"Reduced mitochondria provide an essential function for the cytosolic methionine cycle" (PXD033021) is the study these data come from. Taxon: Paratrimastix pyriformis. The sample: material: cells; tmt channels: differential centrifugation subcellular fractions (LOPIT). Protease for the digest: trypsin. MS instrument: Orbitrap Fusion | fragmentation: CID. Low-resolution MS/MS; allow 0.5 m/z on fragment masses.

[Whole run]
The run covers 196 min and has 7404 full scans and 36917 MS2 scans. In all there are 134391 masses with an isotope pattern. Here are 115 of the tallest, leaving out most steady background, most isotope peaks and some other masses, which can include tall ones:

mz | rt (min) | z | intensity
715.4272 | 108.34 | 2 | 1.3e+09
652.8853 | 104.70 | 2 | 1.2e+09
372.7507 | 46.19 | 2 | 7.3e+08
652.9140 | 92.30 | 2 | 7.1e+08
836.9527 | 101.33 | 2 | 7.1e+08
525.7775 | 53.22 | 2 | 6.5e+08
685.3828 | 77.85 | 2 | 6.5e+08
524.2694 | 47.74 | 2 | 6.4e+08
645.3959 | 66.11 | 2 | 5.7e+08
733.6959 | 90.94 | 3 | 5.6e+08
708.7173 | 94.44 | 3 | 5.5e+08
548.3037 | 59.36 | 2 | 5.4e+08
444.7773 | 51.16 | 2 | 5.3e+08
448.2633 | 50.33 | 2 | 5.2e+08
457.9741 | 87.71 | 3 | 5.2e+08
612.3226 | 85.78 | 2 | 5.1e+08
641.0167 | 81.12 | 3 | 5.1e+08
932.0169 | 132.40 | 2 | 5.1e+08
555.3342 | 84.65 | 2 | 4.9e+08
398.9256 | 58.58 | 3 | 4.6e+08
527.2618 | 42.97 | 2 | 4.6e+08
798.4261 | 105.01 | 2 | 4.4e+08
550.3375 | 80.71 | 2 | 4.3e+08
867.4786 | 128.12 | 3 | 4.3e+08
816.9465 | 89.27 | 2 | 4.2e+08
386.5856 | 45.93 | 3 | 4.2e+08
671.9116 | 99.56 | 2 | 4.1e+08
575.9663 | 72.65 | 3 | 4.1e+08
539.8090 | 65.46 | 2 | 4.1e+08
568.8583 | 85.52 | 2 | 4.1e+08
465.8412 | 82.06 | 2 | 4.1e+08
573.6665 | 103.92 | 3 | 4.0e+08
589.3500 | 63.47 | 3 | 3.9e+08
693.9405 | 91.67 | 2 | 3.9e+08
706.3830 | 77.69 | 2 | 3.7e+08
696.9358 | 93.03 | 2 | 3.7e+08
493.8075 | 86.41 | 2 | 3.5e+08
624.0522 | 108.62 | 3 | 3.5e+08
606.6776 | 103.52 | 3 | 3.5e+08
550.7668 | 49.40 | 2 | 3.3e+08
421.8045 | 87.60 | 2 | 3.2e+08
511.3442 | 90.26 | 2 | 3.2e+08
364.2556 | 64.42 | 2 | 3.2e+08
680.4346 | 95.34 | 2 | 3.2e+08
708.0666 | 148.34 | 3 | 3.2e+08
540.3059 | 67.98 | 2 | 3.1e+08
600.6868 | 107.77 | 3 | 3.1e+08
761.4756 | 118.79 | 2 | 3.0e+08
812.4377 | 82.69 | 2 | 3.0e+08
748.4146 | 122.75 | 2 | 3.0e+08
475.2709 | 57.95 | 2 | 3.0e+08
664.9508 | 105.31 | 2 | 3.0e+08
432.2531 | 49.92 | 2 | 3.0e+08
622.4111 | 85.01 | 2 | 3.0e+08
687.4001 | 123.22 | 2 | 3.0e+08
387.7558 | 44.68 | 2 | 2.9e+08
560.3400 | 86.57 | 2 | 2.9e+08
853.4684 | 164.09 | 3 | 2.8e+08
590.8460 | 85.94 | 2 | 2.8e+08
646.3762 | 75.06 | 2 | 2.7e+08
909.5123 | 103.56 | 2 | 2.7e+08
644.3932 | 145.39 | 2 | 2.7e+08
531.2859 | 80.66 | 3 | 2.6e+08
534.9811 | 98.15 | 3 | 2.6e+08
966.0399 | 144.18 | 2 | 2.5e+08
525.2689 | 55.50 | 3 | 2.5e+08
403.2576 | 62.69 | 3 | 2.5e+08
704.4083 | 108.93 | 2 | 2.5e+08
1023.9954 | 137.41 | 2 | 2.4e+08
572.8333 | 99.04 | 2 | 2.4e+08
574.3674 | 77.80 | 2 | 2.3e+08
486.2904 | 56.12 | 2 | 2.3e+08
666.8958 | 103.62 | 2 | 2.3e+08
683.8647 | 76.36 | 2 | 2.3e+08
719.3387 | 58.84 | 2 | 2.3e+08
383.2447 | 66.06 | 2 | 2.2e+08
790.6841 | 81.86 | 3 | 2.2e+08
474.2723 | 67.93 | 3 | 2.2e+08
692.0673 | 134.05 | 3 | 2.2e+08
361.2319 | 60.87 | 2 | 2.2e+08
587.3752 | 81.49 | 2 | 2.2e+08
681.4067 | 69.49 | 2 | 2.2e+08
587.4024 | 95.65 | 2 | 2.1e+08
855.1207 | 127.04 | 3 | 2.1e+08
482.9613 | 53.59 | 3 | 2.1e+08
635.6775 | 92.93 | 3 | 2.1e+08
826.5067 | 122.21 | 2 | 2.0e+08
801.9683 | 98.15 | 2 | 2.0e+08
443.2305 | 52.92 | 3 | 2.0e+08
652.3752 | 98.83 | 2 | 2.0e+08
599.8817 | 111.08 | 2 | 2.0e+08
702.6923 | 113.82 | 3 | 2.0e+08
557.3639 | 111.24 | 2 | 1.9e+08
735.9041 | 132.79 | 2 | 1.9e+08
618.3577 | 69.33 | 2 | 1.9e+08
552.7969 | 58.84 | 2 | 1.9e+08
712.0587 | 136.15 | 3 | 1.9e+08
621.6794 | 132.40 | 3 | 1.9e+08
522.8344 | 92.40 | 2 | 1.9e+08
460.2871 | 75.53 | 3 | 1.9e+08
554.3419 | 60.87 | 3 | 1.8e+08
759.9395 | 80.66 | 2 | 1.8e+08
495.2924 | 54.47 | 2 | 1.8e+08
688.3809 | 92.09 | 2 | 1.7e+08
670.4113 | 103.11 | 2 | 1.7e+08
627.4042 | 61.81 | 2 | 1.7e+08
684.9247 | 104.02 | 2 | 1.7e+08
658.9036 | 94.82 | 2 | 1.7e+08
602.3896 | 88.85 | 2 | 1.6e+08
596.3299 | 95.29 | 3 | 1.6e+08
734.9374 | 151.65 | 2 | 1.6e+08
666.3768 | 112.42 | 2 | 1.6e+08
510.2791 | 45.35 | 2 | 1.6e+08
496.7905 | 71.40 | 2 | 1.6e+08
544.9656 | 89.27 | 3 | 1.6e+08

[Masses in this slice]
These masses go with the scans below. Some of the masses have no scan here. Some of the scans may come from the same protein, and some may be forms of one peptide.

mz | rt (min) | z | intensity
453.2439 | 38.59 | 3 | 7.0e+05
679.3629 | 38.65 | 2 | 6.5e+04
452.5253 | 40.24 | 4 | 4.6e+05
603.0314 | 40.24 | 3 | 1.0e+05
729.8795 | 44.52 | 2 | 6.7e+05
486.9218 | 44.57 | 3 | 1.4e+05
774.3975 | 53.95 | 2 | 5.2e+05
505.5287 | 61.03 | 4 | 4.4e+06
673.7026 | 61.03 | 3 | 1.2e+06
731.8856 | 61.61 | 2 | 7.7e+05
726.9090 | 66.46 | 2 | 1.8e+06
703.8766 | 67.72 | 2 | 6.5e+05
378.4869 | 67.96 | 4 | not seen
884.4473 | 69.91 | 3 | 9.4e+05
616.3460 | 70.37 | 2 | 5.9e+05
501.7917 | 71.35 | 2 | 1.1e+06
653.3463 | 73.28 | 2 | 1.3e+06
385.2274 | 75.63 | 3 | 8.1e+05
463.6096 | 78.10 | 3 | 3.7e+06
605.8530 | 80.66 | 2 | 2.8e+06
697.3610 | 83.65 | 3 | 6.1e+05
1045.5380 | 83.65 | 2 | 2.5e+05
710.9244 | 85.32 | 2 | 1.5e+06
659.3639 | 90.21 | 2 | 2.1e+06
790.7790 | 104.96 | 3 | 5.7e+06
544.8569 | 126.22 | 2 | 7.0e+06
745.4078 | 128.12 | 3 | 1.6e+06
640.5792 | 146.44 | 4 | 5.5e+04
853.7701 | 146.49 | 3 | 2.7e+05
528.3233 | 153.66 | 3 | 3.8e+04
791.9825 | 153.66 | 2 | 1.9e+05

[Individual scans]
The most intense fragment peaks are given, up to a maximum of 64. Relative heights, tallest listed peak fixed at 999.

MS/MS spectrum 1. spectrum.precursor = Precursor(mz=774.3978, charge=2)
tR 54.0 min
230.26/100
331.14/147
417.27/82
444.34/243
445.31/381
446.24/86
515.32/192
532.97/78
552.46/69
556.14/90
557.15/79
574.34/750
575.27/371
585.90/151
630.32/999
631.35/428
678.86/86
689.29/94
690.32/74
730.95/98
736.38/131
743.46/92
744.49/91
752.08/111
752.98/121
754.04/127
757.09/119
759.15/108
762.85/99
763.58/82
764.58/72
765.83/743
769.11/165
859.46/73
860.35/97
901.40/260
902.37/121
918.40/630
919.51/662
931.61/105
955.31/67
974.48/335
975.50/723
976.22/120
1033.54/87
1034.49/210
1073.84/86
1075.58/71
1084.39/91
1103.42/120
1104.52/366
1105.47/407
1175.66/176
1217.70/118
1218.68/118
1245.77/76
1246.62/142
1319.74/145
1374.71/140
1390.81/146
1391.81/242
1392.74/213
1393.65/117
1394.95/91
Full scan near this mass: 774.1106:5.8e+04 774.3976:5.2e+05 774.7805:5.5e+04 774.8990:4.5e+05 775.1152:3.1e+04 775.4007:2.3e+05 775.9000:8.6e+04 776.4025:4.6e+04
Marked peaks: [(331.14, "b1"), (444.34, "b2"), (445.31, "y4"), (446.24, "y4 M+1"), (515.32, "b3"), (574.34, "y5"), (575.27, "y5 M+1"), (630.32, "b4"), (631.35, "b4 M+1"), (689.29, "y6"), (765.83, "prec-H2O²⁺"), (859.46, "b6"), (901.40, "y8-NH3"), (902.37, "y8-NH3 M+1"), (918.40, "y8"), (974.48, "b7"), (1033.54, "y9"), (1075.58, "a8"), (1103.42, "b8"), (1104.52, "y10"), (1245.77, "b10")]
Ranked matches:
  [TMT6plex]-TLADQTDEAAQR, 99%
Source protein: Uncharacterized protein (PAPYR_5296, A0ABQ8UHS0)

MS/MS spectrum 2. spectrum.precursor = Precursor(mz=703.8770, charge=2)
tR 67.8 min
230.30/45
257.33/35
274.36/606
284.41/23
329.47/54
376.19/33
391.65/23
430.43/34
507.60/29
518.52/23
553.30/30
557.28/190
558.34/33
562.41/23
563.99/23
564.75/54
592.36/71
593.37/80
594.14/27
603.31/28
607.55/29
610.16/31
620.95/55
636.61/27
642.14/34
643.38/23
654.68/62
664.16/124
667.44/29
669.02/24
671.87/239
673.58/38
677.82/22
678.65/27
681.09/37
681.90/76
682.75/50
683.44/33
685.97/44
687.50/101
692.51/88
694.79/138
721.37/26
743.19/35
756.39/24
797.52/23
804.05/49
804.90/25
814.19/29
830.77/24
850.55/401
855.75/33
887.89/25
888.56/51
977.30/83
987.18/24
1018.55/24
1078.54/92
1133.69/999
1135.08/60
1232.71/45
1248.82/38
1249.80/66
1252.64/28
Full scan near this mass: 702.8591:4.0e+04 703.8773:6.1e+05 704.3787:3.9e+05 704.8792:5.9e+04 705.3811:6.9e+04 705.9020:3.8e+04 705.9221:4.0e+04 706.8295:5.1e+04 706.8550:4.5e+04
Marked peaks: [(274.36, "y2"), (329.47, "b1"), (430.43, "b2"), (557.28, "y5"), (558.34, "y5 M+1"), (593.37, "b3"), (664.16, "b4"), (694.79, "prec-H2O²⁺"), (721.37, "b5"), (797.52, "y8-NH3"), (850.55, "b6"), (977.30, "y9"), (1018.55, "b8"), (1078.54, "y10"), (1133.69, "b9"), (1232.71, "b10")]
Ranked matches:
  [TMT6plex]-VTYAGEPADVR, 99%
Source protein: Calcium permeable stress-gated cation channel (PAPYR_9159, A0ABQ8UAM2)

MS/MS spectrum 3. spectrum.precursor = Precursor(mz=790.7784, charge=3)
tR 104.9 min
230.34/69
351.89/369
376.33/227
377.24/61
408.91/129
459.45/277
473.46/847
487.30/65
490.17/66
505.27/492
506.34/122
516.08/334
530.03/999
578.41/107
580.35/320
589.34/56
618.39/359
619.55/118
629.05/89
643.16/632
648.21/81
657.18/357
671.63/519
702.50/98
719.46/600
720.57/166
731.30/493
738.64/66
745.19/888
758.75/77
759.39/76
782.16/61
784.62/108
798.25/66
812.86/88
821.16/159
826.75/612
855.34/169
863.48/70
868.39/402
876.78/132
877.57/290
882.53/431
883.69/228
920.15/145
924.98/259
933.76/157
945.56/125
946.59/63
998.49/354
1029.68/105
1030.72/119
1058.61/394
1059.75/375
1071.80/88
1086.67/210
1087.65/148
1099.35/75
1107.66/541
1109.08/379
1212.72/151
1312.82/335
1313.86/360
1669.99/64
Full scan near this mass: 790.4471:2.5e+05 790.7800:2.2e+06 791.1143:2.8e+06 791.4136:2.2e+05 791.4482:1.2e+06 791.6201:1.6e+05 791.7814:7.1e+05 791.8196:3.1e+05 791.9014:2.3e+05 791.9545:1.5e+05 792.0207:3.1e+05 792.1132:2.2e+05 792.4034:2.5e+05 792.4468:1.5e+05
Marked peaks: [(351.89, "b2²⁺"), (376.33, "y1"), (377.24, "y1 M+1"), (408.91, "b3²⁺"), (473.46, "b4²⁺"), (487.30, "y2-H2O"), (505.27, "y2"), (506.34, "y2 M+1"), (530.03, "b5²⁺"), (578.41, "b6²⁺"), (618.39, "y3"), (619.55, "y3 M+1"), (643.16, "b7²⁺"), (657.18, "y9²⁺"), (671.63, "b8²⁺"), (702.50, "b2"), (719.46, "y4"), (720.57, "y4 M+1"), (745.19, "b9²⁺"), (826.75, "b10²⁺"), (876.78, "b11²⁺"), (882.53, "y5"), (883.69, "y5 M+1"), (924.98, "b12-NH3²⁺ or b12-H2O²⁺"), (933.76, "b12²⁺"), (945.56, "b4"), (946.59, "b4 M+1"), (998.49, "b13²⁺"), (1029.68, "y6"), (1030.72, "a5"), (1058.61, "b5"), (1086.67, "y7"), (1087.65, "y7 M+1"), (1312.82, "y9")]
Ranked matches:
  [TMT6plex]-K[TMT6plex]DNELPEGFYTIEK[TMT6plex], 99%
Source protein: Chromo domain-containing protein (PAPYR_5043, A0ABQ8UIE8)

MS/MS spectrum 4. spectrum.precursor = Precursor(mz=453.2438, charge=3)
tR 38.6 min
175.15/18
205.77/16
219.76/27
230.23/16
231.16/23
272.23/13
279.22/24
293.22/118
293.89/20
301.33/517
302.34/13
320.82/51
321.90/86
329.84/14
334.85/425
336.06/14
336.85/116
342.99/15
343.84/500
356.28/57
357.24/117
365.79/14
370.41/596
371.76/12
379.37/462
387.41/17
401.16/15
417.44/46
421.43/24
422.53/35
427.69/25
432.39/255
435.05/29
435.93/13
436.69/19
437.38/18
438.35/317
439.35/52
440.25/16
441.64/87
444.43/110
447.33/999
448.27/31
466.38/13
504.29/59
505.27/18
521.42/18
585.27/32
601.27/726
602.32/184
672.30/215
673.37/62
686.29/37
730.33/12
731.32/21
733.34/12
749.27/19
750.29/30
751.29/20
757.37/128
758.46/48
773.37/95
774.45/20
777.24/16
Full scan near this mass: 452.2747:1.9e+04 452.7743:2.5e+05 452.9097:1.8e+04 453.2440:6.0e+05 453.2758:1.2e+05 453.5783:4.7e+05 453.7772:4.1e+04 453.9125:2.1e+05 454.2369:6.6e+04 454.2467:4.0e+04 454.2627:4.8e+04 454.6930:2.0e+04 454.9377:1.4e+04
Marked peaks: [(219.76, "b2²⁺"), (293.22, "b3²⁺"), (301.33, "y5²⁺"), (336.85, "y6²⁺"), (343.84, "b4²⁺"), (370.41, "b5-H2O²⁺"), (379.37, "b5²⁺"), (427.69, "b6²⁺"), (438.35, "b2"), (439.35, "b2 M+1"), (447.33, "prec-H2O³⁺"), (504.29, "y4"), (505.27, "y4 M+1"), (585.27, "b3"), (601.27, "y5"), (602.32, "y5 M+1"), (672.30, "y6"), (673.37, "y6 M+1"), (686.29, "b4"), (757.37, "b5"), (758.46, "b5 M+1"), (773.37, "y7"), (774.45, "y7 M+1")]
Ranked matches:
  [TMT6plex]-AHFTAPSNQR, 99%
Source protein: 60S ribosomal protein L26 (PAPYR_5288, A0ABQ8UN77)

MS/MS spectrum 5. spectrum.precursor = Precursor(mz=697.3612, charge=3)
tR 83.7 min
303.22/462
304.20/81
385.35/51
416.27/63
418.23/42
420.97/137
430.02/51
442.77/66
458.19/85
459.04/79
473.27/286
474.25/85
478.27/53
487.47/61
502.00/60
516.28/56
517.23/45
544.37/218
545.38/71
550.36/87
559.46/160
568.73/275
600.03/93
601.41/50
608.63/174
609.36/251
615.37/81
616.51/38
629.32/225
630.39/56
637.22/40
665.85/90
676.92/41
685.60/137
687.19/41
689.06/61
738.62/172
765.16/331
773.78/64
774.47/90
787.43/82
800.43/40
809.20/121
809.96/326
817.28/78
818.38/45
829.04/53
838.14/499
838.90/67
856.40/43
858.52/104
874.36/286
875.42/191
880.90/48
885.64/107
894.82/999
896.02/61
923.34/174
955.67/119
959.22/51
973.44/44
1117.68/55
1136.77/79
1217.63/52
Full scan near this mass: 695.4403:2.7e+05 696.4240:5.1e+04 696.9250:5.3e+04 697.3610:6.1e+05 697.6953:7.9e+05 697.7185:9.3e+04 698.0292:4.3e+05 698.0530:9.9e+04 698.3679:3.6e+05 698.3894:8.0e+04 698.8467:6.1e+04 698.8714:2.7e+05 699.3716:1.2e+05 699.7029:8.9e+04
Marked peaks: [(303.22, "y3"), (416.27, "y4"), (473.27, "y5"), (474.25, "y5 M+1"), (478.27, "y11-H2O²⁺"), (487.47, "y11²⁺"), (516.28, "b4"), (544.37, "y6"), (545.38, "y6 M+1"), (550.36, "b11-H2O²⁺"), (559.46, "b11²⁺"), (600.03, "b12-H2O²⁺"), (601.41, "a5"), (615.37, "y7"), (616.51, "y7 M+1"), (629.32, "b5"), (630.39, "b5 M+1"), (738.62, "b15²⁺"), (765.16, "b16-H2O²⁺"), (787.43, "b7"), (817.28, "y9"), (818.38, "y9 M+1"), (829.04, "b18-H2O²⁺"), (838.14, "b18²⁺"), (856.40, "y10-H2O"), (858.52, "b8"), (874.36, "y10"), (875.42, "y10 M+1"), (885.64, "b19-H2O²⁺"), (894.82, "b19²⁺"), (923.34, "b20²⁺"), (973.44, "y11"), (1117.68, "b11")]
Ranked matches:
  [TMT6plex]-ASAGIASAGSDVGDSAAGIGAR, 99%
Source protein: DExH-box ATP-dependent RNA helicase DExH11 (PAPYR_3810, A0ABQ8UNQ2)

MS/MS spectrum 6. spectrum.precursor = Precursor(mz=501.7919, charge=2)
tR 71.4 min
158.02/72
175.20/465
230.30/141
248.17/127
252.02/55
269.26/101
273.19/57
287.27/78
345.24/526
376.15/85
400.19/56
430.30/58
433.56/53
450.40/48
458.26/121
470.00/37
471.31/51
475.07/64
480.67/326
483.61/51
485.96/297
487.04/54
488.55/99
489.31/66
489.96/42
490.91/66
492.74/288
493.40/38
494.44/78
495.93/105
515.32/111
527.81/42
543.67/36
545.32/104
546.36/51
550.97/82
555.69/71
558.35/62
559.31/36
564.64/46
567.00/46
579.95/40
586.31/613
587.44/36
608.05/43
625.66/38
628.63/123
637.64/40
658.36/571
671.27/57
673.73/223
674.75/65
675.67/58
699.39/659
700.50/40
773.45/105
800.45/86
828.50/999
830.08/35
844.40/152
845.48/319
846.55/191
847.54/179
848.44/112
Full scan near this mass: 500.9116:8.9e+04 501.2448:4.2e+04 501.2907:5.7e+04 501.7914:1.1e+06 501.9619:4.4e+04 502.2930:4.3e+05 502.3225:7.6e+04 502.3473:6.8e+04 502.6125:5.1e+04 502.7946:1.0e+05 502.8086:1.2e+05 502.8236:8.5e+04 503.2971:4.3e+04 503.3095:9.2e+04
Marked peaks: [(158.02, "y1-NH3"), (175.20, "y1"), (273.19, "y5²⁺"), (345.24, "b1"), (400.19, "y3-NH3"), (430.30, "a2"), (458.26, "b2"), (471.31, "y4-NH3"), (492.74, "prec-H2O²⁺"), (515.32, "b3"), (545.32, "y5"), (558.35, "a4"), (586.31, "b4"), (587.44, "b4 M+1"), (658.36, "y6"), (699.39, "b5"), (700.50, "b5 M+1"), (800.45, "a6"), (828.50, "b6")]
Ranked matches:
  [TMT6plex]-DLGALER, 90%
Source protein: Lebercilin domain-containing protein (PAPYR_10270, A0ABQ8UAK1)

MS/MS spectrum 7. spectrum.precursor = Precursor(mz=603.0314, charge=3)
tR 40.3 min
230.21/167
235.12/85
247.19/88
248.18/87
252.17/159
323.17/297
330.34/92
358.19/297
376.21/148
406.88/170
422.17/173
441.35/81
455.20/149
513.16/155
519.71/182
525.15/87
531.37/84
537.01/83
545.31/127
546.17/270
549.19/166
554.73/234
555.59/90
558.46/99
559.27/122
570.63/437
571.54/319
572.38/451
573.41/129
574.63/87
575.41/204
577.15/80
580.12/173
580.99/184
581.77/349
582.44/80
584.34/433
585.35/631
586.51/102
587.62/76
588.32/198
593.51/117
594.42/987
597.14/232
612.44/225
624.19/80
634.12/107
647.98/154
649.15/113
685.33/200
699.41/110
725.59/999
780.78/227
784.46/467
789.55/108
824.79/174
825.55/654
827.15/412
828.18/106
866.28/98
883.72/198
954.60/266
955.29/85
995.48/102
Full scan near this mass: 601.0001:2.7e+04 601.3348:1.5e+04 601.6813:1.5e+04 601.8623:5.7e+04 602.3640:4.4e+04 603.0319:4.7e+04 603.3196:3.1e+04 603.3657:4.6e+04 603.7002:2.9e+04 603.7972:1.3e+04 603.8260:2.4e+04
Marked peaks: [(358.19, "b1"), (376.21, "y1"), (406.88, "b3²⁺"), (455.20, "b2"), (513.16, "y2"), (519.71, "b5²⁺"), (584.34, "y3"), (597.14, "prec-H2O³⁺"), (612.44, "b7²⁺"), (647.98, "b8²⁺"), (699.41, "y4"), (725.59, "y9²⁺"), (784.46, "a3"), (995.48, "y7")]
Ranked matches:
  [TMT6plex]-QPK[TMT6plex]PQADAHK[TMT6plex], 99%
Source protein: EGF-like domain-containing protein (PAPYR_5007, A0ABQ8UNW8)

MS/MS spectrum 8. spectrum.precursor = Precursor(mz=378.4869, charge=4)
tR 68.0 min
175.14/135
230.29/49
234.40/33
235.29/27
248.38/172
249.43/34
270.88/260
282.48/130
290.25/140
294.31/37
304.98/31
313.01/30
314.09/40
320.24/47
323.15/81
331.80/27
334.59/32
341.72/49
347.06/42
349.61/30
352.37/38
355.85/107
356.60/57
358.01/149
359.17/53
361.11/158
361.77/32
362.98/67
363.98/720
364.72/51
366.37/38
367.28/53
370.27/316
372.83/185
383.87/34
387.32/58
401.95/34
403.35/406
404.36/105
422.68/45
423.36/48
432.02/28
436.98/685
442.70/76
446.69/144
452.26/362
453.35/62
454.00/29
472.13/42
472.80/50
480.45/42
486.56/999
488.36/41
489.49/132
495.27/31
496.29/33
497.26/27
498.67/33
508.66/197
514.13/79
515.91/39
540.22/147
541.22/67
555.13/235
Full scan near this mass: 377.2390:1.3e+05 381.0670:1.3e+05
Marked peaks: [(175.14, "y1"), (270.88, "y4²⁺"), (290.25, "y2"), (403.35, "y3"), (404.36, "y3 M+1"), (436.98, "b3²⁺"), (486.56, "b4²⁺"), (540.22, "y4"), (541.22, "y4 M+1"), (555.13, "b5²⁺")]
Ranked matches:
  [TMT6plex]-K[TMT6plex]WVVHIDR, 99%
Source protein: 60S ribosomal protein L26 (PAPYR_5288, A0ABQ8UN77)

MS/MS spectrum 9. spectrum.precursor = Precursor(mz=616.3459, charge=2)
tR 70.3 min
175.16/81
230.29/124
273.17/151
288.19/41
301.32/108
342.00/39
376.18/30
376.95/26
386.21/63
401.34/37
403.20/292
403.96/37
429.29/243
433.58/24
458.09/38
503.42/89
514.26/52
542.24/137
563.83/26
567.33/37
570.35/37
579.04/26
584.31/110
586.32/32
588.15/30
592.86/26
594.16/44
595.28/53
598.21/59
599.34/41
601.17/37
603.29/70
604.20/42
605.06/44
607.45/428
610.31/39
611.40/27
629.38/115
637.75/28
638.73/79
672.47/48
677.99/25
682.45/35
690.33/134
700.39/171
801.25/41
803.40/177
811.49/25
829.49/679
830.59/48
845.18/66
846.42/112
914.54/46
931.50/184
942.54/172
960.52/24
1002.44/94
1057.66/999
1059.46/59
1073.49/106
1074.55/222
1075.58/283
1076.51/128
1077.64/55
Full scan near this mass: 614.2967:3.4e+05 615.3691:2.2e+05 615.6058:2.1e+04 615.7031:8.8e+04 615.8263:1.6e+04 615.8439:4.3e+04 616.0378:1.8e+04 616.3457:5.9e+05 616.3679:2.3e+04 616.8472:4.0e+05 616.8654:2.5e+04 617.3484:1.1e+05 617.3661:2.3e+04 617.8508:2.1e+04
Marked peaks: [(175.16, "y1"), (273.17, "a1"), (301.32, "b1"), (386.21, "y3-NH3"), (401.34, "a2"), (403.20, "y3"), (429.29, "b2"), (542.24, "b3"), (586.32, "y5-NH3"), (603.29, "y5"), (607.45, "prec-H2O²⁺"), (629.38, "b4"), (682.45, "b5-H2O"), (690.33, "y6"), (700.39, "b5"), (803.40, "y7"), (811.49, "b6-H2O"), (829.49, "b6"), (830.59, "b6 M+1"), (931.50, "y8"), (942.54, "b7"), (1057.66, "b8")]
Ranked matches:
  [TMT6plex]-AQLSAELDR, 99%
Source protein: Uncharacterized protein (PAPYR_5296, A0ABQ8UHS0)

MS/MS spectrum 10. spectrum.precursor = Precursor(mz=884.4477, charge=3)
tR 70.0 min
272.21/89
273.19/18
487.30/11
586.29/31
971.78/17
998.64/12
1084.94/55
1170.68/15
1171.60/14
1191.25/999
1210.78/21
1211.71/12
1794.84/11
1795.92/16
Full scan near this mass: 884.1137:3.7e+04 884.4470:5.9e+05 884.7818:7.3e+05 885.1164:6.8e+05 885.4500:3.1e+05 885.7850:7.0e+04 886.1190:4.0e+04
Marked peaks: [(272.21, "y2"), (487.30, "b2"), (586.29, "b3"), (998.64, "b7"), (1084.94, "b19²⁺"), (1210.78, "b9"), (1211.71, "b9 M+1")]
Ranked matches:
  [TMT6plex]-EQVPGEEPDRPAPAPAAPEPDPR, 90%
Source protein: Lebercilin domain-containing protein (PAPYR_10270, A0ABQ8UAK1)

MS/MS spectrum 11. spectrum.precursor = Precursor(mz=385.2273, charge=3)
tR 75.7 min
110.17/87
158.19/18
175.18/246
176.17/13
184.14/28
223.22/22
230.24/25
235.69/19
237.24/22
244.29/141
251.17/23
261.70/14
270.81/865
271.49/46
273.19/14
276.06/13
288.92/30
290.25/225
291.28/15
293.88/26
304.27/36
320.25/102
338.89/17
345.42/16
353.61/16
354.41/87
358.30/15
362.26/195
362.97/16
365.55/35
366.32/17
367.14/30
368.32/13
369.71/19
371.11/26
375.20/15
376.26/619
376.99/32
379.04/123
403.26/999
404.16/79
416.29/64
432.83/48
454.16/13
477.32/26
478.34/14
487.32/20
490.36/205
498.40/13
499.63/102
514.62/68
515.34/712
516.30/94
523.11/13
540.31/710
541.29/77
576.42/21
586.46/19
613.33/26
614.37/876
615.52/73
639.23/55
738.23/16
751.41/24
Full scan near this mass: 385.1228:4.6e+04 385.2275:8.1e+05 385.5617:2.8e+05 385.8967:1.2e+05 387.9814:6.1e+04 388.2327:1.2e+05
Against scan 8, the neutral mass is about 357.26 Da lighter. Shared peaks include scan 8's y1, y2, y3, y4 and y4²⁺. Moved by the same mass, divided by the ion's charge: scan 8's b5²⁺ to 376.26 (b4²⁺ here).
Marked peaks: [(110.17, "imm H"), (175.18, "y1"), (270.81, "y4²⁺"), (290.25, "y2"), (320.25, "y5²⁺"), (376.26, "b4²⁺"), (403.26, "y3"), (404.16, "y3 M+1"), (416.29, "b1"), (432.83, "b5²⁺"), (487.32, "a2"), (490.36, "b6²⁺"), (515.34, "b2"), (516.30, "b2 M+1"), (540.31, "y4"), (541.29, "y4 M+1"), (614.37, "b3"), (615.52, "b3 M+1"), (639.23, "y5"), (751.41, "b4")]
Ranked matches:
  [TMT6plex]-WVVHIDR, 99%
Source protein: 60S ribosomal protein L26 (PAPYR_5288, A0ABQ8UN77)

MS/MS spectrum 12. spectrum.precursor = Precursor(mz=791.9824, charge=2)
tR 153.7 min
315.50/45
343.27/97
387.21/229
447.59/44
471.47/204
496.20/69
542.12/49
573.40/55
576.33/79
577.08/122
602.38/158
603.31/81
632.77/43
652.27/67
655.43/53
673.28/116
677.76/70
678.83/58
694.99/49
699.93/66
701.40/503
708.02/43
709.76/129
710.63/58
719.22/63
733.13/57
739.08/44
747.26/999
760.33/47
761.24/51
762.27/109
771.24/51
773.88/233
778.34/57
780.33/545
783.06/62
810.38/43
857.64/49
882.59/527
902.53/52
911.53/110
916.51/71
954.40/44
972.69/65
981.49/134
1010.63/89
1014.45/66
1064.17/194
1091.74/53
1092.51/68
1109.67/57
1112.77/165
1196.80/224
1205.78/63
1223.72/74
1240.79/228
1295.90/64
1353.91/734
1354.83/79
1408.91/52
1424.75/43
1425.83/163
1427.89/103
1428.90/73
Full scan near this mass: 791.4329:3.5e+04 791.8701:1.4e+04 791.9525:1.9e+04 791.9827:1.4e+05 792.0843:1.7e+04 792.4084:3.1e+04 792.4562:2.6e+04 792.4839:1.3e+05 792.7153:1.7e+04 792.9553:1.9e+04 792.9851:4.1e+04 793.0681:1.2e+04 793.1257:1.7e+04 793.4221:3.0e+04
Marked peaks: [(343.27, "b1"), (387.21, "y3"), (471.47, "b2"), (573.40, "y5"), (602.38, "b3"), (603.31, "b3 M+1"), (655.43, "y6-NH3"), (673.28, "a4"), (701.40, "b4"), (780.33, "b5-H2O"), (783.06, "prec-H2O²⁺"), (882.59, "y8"), (911.53, "b6"), (981.49, "y9"), (1010.63, "b7"), (1112.77, "y10"), (1196.80, "b9"), (1223.72, "y11-NH3"), (1240.79, "y11"), (1295.90, "b10"), (1408.91, "b11")]
Ranked matches:
  [TMT6plex]-LQMVPLVADVLR, 99%
Source protein: Dynein regulatory complex subunit 3 (PAPYR_6008, A0ABQ8UGE3)

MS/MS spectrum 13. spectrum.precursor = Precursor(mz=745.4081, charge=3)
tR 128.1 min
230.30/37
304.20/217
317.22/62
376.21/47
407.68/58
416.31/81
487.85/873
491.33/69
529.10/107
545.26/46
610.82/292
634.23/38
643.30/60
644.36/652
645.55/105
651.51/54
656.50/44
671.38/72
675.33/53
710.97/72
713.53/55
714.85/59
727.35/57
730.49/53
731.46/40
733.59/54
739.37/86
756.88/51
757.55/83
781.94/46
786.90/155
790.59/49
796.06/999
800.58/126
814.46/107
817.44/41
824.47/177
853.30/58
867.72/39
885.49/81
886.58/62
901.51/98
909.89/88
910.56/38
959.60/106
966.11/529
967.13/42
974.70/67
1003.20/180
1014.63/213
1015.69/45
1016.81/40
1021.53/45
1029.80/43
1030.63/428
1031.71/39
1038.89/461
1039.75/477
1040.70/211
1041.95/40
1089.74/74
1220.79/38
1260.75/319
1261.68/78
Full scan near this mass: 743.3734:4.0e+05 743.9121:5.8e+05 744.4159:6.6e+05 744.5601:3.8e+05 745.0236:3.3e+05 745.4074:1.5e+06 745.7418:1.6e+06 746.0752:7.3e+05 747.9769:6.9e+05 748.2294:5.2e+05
Marked peaks: [(304.20, "y2"), (317.22, "b1"), (416.31, "b2"), (487.85, "y6²⁺"), (610.82, "y8²⁺"), (644.36, "b4"), (645.55, "b4 M+1"), (675.33, "y9²⁺"), (710.97, "y10²⁺"), (739.37, "y11²⁺ or b5-H2O"), (757.55, "b5"), (786.90, "y12-H2O²⁺"), (790.59, "y4"), (796.06, "y12²⁺"), (814.46, "b6"), (885.49, "b7"), (909.89, "y14²⁺"), (959.60, "y15²⁺"), (966.11, "b14²⁺"), (974.70, "y6"), (1014.63, "b8"), (1015.69, "b8 M+1"), (1030.63, "b15²⁺"), (1089.74, "y7"), (1220.79, "y8"), (1260.75, "b10"), (1261.68, "b10 M+1")]
Ranked matches:
  [TMT6plex]-SVLDLGAEMDALK[TMT6plex]EER, 99%
Source protein: Uncharacterized protein (PAPYR_5296, A0ABQ8UHS0)

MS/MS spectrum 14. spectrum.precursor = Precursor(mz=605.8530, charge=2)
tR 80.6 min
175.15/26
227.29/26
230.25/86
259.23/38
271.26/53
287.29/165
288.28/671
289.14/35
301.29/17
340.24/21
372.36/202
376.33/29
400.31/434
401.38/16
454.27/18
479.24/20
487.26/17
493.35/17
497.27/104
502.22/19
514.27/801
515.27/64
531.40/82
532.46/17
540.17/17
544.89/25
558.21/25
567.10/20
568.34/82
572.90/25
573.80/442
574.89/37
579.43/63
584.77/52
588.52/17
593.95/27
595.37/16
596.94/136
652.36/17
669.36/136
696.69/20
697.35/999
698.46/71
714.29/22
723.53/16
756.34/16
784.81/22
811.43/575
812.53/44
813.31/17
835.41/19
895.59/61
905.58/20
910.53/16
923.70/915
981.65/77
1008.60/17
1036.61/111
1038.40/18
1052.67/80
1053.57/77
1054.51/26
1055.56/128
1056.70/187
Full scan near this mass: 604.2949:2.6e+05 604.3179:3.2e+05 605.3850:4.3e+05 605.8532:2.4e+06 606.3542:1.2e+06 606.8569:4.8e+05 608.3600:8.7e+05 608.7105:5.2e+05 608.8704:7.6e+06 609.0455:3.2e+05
Marked peaks: [(175.15, "y1"), (259.23, "a1"), (271.26, "y2-NH3"), (287.29, "b1"), (288.28, "y2"), (372.36, "a2"), (400.31, "b2"), (401.38, "b2 M+1"), (479.24, "b3-H2O"), (497.27, "b3"), (514.27, "y4"), (515.27, "y4 M+1"), (568.34, "b4"), (596.94, "prec-H2O²⁺"), (669.36, "a5"), (697.35, "b5"), (698.46, "b5 M+1"), (714.29, "y6"), (811.43, "y7"), (812.53, "y7 M+1"), (895.59, "a7"), (905.58, "b7-H2O"), (923.70, "b7"), (1036.61, "b8")]
Ranked matches:
  [TMT6plex]-GLPAEPELR, 99%
Source protein: DExH-box ATP-dependent RNA helicase DExH11 (PAPYR_3810, A0ABQ8UNQ2)

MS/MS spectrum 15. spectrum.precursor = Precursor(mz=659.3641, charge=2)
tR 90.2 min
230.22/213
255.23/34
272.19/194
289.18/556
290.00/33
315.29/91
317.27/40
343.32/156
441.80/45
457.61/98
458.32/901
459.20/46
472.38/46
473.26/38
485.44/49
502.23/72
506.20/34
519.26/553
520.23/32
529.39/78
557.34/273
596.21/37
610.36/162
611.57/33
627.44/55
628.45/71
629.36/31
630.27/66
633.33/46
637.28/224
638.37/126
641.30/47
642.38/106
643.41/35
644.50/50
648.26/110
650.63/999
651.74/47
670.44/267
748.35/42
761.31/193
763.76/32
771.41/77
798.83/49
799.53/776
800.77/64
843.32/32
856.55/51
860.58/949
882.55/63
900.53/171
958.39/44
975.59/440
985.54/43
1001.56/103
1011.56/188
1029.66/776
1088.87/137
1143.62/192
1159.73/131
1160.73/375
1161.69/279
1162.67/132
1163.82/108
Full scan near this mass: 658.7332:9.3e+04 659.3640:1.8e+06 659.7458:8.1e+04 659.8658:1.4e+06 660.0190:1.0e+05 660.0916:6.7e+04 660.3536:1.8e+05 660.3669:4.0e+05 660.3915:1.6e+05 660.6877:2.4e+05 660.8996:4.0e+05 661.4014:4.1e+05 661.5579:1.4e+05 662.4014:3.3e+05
Marked peaks: [(272.19, "y2-NH3"), (289.18, "y2"), (315.29, "a1"), (343.32, "b1"), (458.32, "b2"), (459.20, "b2 M+1"), (502.23, "y4-NH3"), (519.26, "y4"), (520.23, "y4 M+1"), (529.39, "a3"), (557.34, "b3"), (630.27, "y5-H2O"), (648.26, "y5"), (650.63, "prec-H2O²⁺"), (670.44, "b4"), (761.31, "y6"), (799.53, "b5"), (860.58, "y7"), (882.55, "b6-H2O"), (900.53, "b6"), (958.39, "y8-NH3"), (975.59, "y8"), (1001.56, "a7"), (1011.56, "b7-H2O"), (1029.66, "b7"), (1143.62, "b8")]
Ranked matches:
  [TMT6plex]-IDVLETENR, 99%
Source protein: Uncharacterized protein (PAPYR_5296, A0ABQ8UHS0)

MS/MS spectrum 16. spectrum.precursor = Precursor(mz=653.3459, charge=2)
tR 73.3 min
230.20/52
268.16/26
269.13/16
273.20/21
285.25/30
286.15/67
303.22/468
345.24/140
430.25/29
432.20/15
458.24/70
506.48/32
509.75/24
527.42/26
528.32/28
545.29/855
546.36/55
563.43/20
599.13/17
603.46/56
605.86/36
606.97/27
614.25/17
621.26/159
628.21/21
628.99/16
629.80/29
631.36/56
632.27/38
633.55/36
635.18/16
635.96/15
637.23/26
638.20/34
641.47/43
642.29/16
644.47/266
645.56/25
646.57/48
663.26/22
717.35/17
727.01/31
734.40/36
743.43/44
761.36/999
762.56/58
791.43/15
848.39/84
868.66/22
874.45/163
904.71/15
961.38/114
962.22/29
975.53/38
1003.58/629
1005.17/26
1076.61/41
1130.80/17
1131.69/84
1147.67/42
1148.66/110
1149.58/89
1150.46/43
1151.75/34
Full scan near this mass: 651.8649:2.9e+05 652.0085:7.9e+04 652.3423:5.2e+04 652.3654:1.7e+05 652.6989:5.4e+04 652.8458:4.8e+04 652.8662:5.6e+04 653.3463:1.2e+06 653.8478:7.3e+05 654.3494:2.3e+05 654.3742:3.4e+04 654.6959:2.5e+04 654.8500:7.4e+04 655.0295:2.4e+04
Marked peaks: [(273.20, "y4²⁺"), (286.15, "y2-NH3"), (303.22, "y2"), (345.24, "b1"), (430.25, "a2"), (432.20, "y3"), (458.24, "b2"), (545.29, "y4 or b3"), (644.47, "prec-H2O²⁺"), (761.36, "y6"), (848.39, "y7"), (874.45, "b6"), (961.38, "y8"), (962.22, "y8 M+1"), (975.53, "a7"), (1003.58, "b7"), (1131.69, "b8")]
Ranked matches:
  [TMT6plex]-DLSTDLEQR, 99%
Source protein: Uncharacterized protein (PAPYR_5296, A0ABQ8UHS0)

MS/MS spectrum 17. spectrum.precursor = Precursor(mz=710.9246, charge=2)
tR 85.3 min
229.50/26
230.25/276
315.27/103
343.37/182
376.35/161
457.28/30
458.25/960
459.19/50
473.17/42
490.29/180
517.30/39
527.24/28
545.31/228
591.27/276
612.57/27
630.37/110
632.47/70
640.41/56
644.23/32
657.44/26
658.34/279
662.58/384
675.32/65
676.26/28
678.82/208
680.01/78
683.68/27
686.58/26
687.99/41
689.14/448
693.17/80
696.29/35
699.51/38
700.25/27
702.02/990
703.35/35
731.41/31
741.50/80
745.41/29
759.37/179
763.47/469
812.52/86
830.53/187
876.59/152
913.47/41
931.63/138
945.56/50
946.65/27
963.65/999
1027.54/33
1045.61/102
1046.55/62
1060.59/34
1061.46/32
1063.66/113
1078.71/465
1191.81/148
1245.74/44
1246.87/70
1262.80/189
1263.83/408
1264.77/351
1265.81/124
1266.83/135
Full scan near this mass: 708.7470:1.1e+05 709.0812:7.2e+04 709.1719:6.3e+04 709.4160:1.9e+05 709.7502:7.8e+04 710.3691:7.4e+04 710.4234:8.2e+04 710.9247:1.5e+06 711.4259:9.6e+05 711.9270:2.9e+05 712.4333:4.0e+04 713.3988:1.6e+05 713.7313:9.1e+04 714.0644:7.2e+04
Marked peaks: [(315.27, "a1"), (343.37, "b1"), (376.35, "y1"), (458.25, "b2"), (459.19, "b2 M+1"), (490.29, "y2"), (517.30, "a3"), (527.24, "b3-H2O"), (545.31, "b3"), (591.27, "y3"), (630.37, "a4"), (640.41, "b4-H2O"), (658.34, "b4"), (662.58, "y4"), (702.02, "prec-H2O²⁺"), (731.41, "a5"), (741.50, "b5-H2O"), (745.41, "y5-H2O"), (759.37, "b5"), (763.47, "y5"), (812.52, "b6-H2O"), (830.53, "b6"), (876.59, "y6"), (913.47, "b7-H2O"), (931.63, "b7"), (945.56, "y7-H2O"), (963.65, "y7"), (1027.54, "b8-H2O"), (1045.61, "b8"), (1046.55, "b8 M+1"), (1060.59, "y8-H2O"), (1078.71, "y8")]
Ranked matches:
  [TMT6plex]-IDSLTATNK[TMT6plex], 99%
Source protein: Uncharacterized protein (PAPYR_5296, A0ABQ8UHS0)

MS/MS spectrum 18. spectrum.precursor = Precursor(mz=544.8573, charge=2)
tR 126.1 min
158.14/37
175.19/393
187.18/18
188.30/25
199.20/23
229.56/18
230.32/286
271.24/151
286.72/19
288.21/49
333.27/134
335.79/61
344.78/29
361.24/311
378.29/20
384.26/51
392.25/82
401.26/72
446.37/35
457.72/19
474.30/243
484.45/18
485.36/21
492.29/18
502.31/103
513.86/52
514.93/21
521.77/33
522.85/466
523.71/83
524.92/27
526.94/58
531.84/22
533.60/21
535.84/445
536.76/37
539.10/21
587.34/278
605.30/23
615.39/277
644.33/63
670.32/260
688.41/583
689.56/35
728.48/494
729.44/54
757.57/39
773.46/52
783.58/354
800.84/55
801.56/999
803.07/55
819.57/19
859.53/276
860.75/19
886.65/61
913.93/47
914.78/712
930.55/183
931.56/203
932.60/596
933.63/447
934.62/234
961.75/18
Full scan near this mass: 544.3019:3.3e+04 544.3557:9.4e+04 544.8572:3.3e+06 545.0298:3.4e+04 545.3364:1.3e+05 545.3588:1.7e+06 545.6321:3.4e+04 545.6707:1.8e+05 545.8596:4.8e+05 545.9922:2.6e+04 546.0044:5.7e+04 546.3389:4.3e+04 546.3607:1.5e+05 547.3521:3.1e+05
Marked peaks: [(158.14, "y1-NH3"), (175.19, "y1"), (271.24, "y2-NH3"), (288.21, "y2"), (333.27, "a1"), (361.24, "b1"), (384.26, "y3-NH3"), (401.26, "y3"), (446.37, "a2"), (474.30, "b2"), (485.36, "y4-NH3"), (502.31, "y4"), (535.84, "prec-H2O²⁺"), (587.34, "b3"), (615.39, "y5"), (670.32, "b4-H2O"), (688.41, "b4"), (689.56, "b4 M+1"), (728.48, "y6"), (729.44, "y6 M+1"), (773.46, "a5"), (783.58, "b5-H2O"), (801.56, "b5"), (886.65, "a6")]
Ranked matches:
  [TMT6plex]-MILTLLR, 60%
  [TMT6plex]-MLLTLIR, 35%
I/L variants: identical fragment masses.
Source protein: DExH-box ATP-dependent RNA helicase DExH11 (PAPYR_3810, A0ABQ8UNQ2)

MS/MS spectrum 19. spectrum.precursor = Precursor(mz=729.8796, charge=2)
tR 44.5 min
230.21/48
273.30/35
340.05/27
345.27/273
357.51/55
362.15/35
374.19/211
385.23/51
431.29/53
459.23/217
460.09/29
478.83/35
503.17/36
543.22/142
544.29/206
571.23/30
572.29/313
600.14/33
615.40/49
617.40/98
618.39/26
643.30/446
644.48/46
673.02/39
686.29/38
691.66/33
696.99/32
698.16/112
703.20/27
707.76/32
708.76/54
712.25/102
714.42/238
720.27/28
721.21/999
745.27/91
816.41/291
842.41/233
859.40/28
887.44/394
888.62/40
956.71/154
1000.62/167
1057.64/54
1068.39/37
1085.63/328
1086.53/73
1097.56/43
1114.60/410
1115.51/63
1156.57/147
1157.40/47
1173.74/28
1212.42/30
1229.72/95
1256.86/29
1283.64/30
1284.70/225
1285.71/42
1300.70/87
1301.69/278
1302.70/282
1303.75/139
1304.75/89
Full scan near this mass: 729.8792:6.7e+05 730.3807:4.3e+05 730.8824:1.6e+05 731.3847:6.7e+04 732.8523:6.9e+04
Marked peaks: [(345.27, "b1"), (374.19, "y3"), (431.29, "a2"), (459.23, "b2"), (460.09, "b2 M+1"), (503.17, "y4"), (544.29, "a3"), (572.29, "b3"), (615.40, "a4"), (617.40, "y5"), (618.39, "y5 M+1"), (643.30, "b4"), (644.48, "b4 M+1"), (714.42, "b5"), (721.21, "prec-H2O²⁺"), (745.27, "y6"), (816.41, "y7"), (842.41, "b6"), (887.44, "y8"), (888.62, "y8 M+1"), (1000.62, "y9"), (1057.64, "a8"), (1085.63, "b8"), (1086.53, "b8 M+1"), (1097.56, "y10-NH3"), (1114.60, "y10"), (1115.51, "y10 M+1"), (1156.57, "b9"), (1157.40, "b9 M+1"), (1284.70, "b10"), (1285.71, "b10 M+1")]
Ranked matches:
  [TMT6plex]-DNLAAQNEAQR, 99%
Source protein: Uncharacterized protein (PAPYR_5296, A0ABQ8UHS0)

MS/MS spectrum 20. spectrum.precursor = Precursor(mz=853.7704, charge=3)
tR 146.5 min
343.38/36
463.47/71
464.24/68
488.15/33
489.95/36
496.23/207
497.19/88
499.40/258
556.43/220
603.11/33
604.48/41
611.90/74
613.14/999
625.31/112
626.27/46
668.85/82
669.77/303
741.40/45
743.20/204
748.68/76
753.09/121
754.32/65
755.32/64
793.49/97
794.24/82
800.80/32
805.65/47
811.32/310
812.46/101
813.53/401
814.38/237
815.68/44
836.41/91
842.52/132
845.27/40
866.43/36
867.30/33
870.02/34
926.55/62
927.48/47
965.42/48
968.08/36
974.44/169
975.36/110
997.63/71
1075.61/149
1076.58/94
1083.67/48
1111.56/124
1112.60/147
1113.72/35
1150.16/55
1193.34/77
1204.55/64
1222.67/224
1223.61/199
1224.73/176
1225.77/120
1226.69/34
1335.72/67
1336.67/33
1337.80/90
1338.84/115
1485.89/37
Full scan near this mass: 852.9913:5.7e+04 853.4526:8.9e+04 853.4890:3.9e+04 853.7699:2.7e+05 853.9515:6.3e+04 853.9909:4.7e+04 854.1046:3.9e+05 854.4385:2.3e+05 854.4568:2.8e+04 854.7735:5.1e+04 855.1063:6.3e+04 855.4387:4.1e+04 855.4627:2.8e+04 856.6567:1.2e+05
Marked peaks: [(343.38, "b1"), (496.23, "y4"), (497.19, "y4 M+1"), (499.40, "b7²⁺"), (556.43, "b8²⁺"), (611.90, "y10²⁺"), (613.14, "b9²⁺"), (625.31, "y5"), (626.27, "y5 M+1"), (669.77, "b10²⁺"), (743.20, "b11²⁺"), (793.49, "b12²⁺ or y7-H2O"), (811.32, "y7"), (812.46, "y7 M+1"), (813.53, "b5"), (814.38, "b5 M+1"), (926.55, "b6"), (927.48, "b6 M+1"), (968.08, "b15²⁺"), (974.44, "y8"), (975.36, "y8 M+1"), (997.63, "b7"), (1075.61, "y9"), (1076.58, "y9 M+1"), (1111.56, "b8"), (1193.34, "b19²⁺"), (1204.55, "y10-H2O"), (1222.67, "y10"), (1223.61, "y10 M+1"), (1335.72, "y11"), (1336.67, "y11 M+1"), (1337.80, "b10")]
Ranked matches:
  [TMT6plex]-LPEEDLANLIFTYGEEPHSR, 99%
Source protein: Ubiquitin thioesterase OTU1 (PAPYR_6932, A0ABQ8UE52)

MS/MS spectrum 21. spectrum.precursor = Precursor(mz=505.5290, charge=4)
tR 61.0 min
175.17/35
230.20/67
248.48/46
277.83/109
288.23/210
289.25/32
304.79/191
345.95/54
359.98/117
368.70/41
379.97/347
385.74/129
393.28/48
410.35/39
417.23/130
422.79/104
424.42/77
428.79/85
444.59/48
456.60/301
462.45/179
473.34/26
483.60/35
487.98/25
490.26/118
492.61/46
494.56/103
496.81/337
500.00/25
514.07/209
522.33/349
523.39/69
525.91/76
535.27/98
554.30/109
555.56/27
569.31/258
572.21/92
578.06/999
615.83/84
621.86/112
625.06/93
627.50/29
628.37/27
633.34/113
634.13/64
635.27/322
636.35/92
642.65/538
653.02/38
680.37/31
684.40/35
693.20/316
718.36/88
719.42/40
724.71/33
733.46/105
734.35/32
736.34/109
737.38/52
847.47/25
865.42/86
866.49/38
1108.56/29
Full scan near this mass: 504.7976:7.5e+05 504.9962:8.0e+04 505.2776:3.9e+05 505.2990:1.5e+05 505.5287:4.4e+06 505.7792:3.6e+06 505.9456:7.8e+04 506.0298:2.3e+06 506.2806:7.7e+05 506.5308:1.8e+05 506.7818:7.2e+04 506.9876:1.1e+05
Marked peaks: [(175.17, "y1"), (277.83, "y4²⁺"), (288.23, "y2"), (385.74, "y7³⁺"), (393.28, "b1"), (417.23, "y3"), (428.79, "y8³⁺"), (462.45, "y9³⁺"), (514.07, "y6²⁺"), (522.33, "b2"), (523.39, "b2 M+1"), (535.27, "b9³⁺"), (554.30, "y4"), (569.31, "y7-NH3²⁺ or y7-H2O²⁺"), (578.06, "y7²⁺"), (615.83, "b11³⁺"), (633.34, "y8-H2O²⁺"), (635.27, "b3"), (636.35, "b3 M+1"), (642.65, "y8²⁺"), (693.20, "y9²⁺"), (718.36, "b4-H2O"), (719.42, "b4-H2O M+1"), (733.46, "b8²⁺"), (736.34, "b4"), (737.38, "b4 M+1"), (847.47, "b5-H2O"), (865.42, "b5"), (1108.56, "b7")]
Ranked matches:
  [TMT6plex]-YELTEQDK[TMT6plex]HEIR, 99%
Source protein: Cell division control protein 31 (PAPYR_12409, A0ABQ8U476)

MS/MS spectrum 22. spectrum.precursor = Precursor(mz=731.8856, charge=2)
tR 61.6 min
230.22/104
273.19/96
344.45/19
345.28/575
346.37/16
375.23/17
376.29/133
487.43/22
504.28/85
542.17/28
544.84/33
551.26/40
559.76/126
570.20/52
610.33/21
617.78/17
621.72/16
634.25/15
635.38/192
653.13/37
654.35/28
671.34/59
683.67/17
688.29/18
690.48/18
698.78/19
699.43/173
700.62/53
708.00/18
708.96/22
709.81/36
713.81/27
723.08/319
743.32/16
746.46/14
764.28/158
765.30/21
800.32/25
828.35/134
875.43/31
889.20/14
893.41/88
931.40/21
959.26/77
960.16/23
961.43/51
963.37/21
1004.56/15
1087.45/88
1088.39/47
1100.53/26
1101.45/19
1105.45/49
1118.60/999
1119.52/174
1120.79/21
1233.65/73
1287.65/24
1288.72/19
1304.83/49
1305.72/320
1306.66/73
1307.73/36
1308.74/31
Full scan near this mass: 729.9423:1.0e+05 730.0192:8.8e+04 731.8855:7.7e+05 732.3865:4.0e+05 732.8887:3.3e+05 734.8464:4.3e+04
Marked peaks: [(345.28, "b1"), (376.29, "y1"), (504.28, "y2"), (542.17, "a3"), (559.76, "y7²⁺"), (570.20, "b3"), (635.38, "y3"), (671.34, "a4"), (699.43, "b4"), (700.62, "b4 M+1"), (723.08, "prec-H2O²⁺"), (764.28, "y4"), (765.30, "y4 M+1"), (800.32, "a5"), (828.35, "b5"), (875.43, "y5-H2O"), (893.41, "y5"), (931.40, "a6"), (959.26, "b6"), (960.16, "b6 M+1"), (1087.45, "b7"), (1088.39, "b7 M+1"), (1100.53, "y7-H2O"), (1118.60, "y7"), (1119.52, "y7 M+1")]
Ranked matches:
  [TMT6plex]-DPQEEMQK[TMT6plex], 99%
Source protein: Cell division control protein 31 (PAPYR_12409, A0ABQ8U476)

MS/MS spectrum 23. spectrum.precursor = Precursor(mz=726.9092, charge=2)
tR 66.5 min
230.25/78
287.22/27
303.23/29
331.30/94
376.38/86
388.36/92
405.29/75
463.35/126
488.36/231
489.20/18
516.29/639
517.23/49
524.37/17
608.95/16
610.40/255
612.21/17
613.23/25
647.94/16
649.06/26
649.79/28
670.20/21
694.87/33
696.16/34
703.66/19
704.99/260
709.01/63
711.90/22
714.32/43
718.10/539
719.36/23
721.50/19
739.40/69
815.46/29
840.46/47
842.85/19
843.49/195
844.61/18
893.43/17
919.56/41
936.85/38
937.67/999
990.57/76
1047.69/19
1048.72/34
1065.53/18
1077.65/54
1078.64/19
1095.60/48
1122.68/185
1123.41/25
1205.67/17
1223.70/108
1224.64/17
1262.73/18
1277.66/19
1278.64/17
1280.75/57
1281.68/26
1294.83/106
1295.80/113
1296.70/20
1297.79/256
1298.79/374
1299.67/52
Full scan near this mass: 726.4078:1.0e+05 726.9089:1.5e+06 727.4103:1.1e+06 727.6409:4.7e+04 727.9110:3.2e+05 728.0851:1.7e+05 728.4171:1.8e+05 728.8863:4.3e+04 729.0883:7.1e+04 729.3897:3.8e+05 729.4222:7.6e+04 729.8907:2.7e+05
Marked peaks: [(303.23, "a1"), (331.30, "b1"), (376.38, "y1"), (388.36, "b2"), (463.35, "y2"), (488.36, "a3"), (516.29, "b3"), (517.23, "b3 M+1"), (610.40, "y3"), (714.32, "b5"), (718.10, "prec-H2O²⁺"), (721.50, "y4-H2O"), (739.40, "y4"), (815.46, "a6"), (840.46, "y5"), (843.49, "b6"), (844.61, "b6 M+1"), (919.56, "y6-H2O"), (937.67, "y6"), (990.57, "b7"), (1048.72, "y7-NH3"), (1077.65, "b8"), (1078.64, "b8 M+1"), (1122.68, "y8")]
Ranked matches:
  [TMT6plex]-TGQPTEFSK[TMT6plex], 99%
Source protein: DExH-box ATP-dependent RNA helicase DExH11 (PAPYR_3810, A0ABQ8UNQ2)

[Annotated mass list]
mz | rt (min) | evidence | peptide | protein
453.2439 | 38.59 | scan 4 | [TMT6plex]-AHFTAPSNQR | 60S ribosomal protein L26 (A0ABQ8UN77)
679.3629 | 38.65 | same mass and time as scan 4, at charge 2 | [TMT6plex]-AHFTAPSNQR | 60S ribosomal protein L26 (A0ABQ8UN77)
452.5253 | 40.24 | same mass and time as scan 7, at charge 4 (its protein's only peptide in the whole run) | [TMT6plex]-QPK[TMT6plex]PQADAHK[TMT6plex] | EGF-like domain-containing protein (A0ABQ8UNW8) (rests on one peptide)
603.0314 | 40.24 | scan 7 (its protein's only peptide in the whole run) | [TMT6plex]-QPK[TMT6plex]PQADAHK[TMT6plex] | EGF-like domain-containing protein (A0ABQ8UNW8) (rests on one peptide)
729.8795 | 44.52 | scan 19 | [TMT6plex]-DNLAAQNEAQR | Uncharacterized protein (A0ABQ8UHS0)
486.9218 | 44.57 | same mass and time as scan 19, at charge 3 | [TMT6plex]-DNLAAQNEAQR | Uncharacterized protein (A0ABQ8UHS0)
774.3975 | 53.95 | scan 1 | [TMT6plex]-TLADQTDEAAQR | Uncharacterized protein (A0ABQ8UHS0)
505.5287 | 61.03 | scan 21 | [TMT6plex]-YELTEQDK[TMT6plex]HEIR | Cell division control protein 31 (A0ABQ8U476)
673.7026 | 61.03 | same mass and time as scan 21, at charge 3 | [TMT6plex]-YELTEQDK[TMT6plex]HEIR | Cell division control protein 31 (A0ABQ8U476)
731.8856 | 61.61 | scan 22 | [TMT6plex]-DPQEEMQK[TMT6plex] | Cell division control protein 31 (A0ABQ8U476)
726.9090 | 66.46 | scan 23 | [TMT6plex]-TGQPTEFSK[TMT6plex] | DExH-box ATP-dependent RNA helicase DExH11 (A0ABQ8UNQ2)
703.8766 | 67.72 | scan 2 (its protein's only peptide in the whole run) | [TMT6plex]-VTYAGEPADVR | Calcium permeable stress-gated cation channel (A0ABQ8UAM2) (rests on one peptide)
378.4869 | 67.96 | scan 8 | [TMT6plex]-K[TMT6plex]WVVHIDR | 60S ribosomal protein L26 (A0ABQ8UN77)
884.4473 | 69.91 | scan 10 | [TMT6plex]-EQVPGEEPDRPAPAPAAPEPDPR | Lebercilin domain-containing protein (A0ABQ8UAK1)
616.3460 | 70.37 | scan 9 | [TMT6plex]-AQLSAELDR | Uncharacterized protein (A0ABQ8UHS0)
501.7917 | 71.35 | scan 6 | [TMT6plex]-DLGALER | Lebercilin domain-containing protein (A0ABQ8UAK1)
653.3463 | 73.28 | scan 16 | [TMT6plex]-DLSTDLEQR | Uncharacterized protein (A0ABQ8UHS0)
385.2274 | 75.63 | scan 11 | [TMT6plex]-WVVHIDR | 60S ribosomal protein L26 (A0ABQ8UN77)
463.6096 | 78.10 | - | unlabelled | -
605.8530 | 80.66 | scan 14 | [TMT6plex]-GLPAEPELR | DExH-box ATP-dependent RNA helicase DExH11 (A0ABQ8UNQ2)
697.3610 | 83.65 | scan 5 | [TMT6plex]-ASAGIASAGSDVGDSAAGIGAR | DExH-box ATP-dependent RNA helicase DExH11 (A0ABQ8UNQ2)
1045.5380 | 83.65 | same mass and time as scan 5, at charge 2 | [TMT6plex]-ASAGIASAGSDVGDSAAGIGAR | DExH-box ATP-dependent RNA helicase DExH11 (A0ABQ8UNQ2)
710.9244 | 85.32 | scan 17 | [TMT6plex]-IDSLTATNK[TMT6plex] | Uncharacterized protein (A0ABQ8UHS0)
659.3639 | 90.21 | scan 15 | [TMT6plex]-IDVLETENR | Uncharacterized protein (A0ABQ8UHS0)
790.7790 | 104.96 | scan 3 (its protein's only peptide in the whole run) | [TMT6plex]-K[TMT6plex]DNELPEGFYTIEK[TMT6plex] | Chromo domain-containing protein (A0ABQ8UIE8) (rests on one peptide)
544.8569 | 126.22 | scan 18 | [TMT6plex]-MILTLLR (I or L uncertain) | DExH-box ATP-dependent RNA helicase DExH11 (A0ABQ8UNQ2)
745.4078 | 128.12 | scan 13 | [TMT6plex]-SVLDLGAEMDALK[TMT6plex]EER | Uncharacterized protein (A0ABQ8UHS0)
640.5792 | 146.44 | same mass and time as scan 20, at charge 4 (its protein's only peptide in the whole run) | [TMT6plex]-LPEEDLANLIFTYGEEPHSR | Ubiquitin thioesterase OTU1 (A0ABQ8UE52) (rests on one peptide)
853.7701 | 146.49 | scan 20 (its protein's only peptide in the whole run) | [TMT6plex]-LPEEDLANLIFTYGEEPHSR | Ubiquitin thioesterase OTU1 (A0ABQ8UE52) (rests on one peptide)
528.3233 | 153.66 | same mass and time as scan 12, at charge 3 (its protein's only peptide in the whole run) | [TMT6plex]-LQMVPLVADVLR | Dynein regulatory complex subunit 3 (A0ABQ8UGE3) (rests on one peptide)
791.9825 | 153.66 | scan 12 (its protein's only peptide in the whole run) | [TMT6plex]-LQMVPLVADVLR | Dynein regulatory complex subunit 3 (A0ABQ8UGE3) (rests on one peptide)

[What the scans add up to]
- Scans 1, 9, 13, 15, 16, 17 and 19: 7 peptides of Uncharacterized protein (PAPYR_5296, A0ABQ8UHS0). These scans cover residues 94-102, 173-181, 499-507, 526-534, 896-907, 1226-1241 and 1953-1963 of its 2769 residues.
- Scans 4, 8 and 11: 3 peptides of 60S ribosomal protein L26 (PAPYR_5288, A0ABQ8UN77). These scans cover residues 18-27 and 78-85 of its 147 residues.
- Scans 5, 14, 18 and 23: 4 peptides of DExH-box ATP-dependent RNA helicase DExH11 (PAPYR_3810, A0ABQ8UNQ2). These scans cover residues 122-143, 869-877, 897-903 and 1158-1166 of its 1512 residues.
- Scans 6 and 10: 2 peptides of Lebercilin domain-containing protein (PAPYR_10270, A0ABQ8UAK1). These scans cover residues 147-153 and 272-294 of its 475 residues.
- Scans 21 and 22: 2 peptides of Cell division control protein 31 (PAPYR_12409, A0ABQ8U476). These scans cover residues 35-46 and 113-120 of its 185 residues.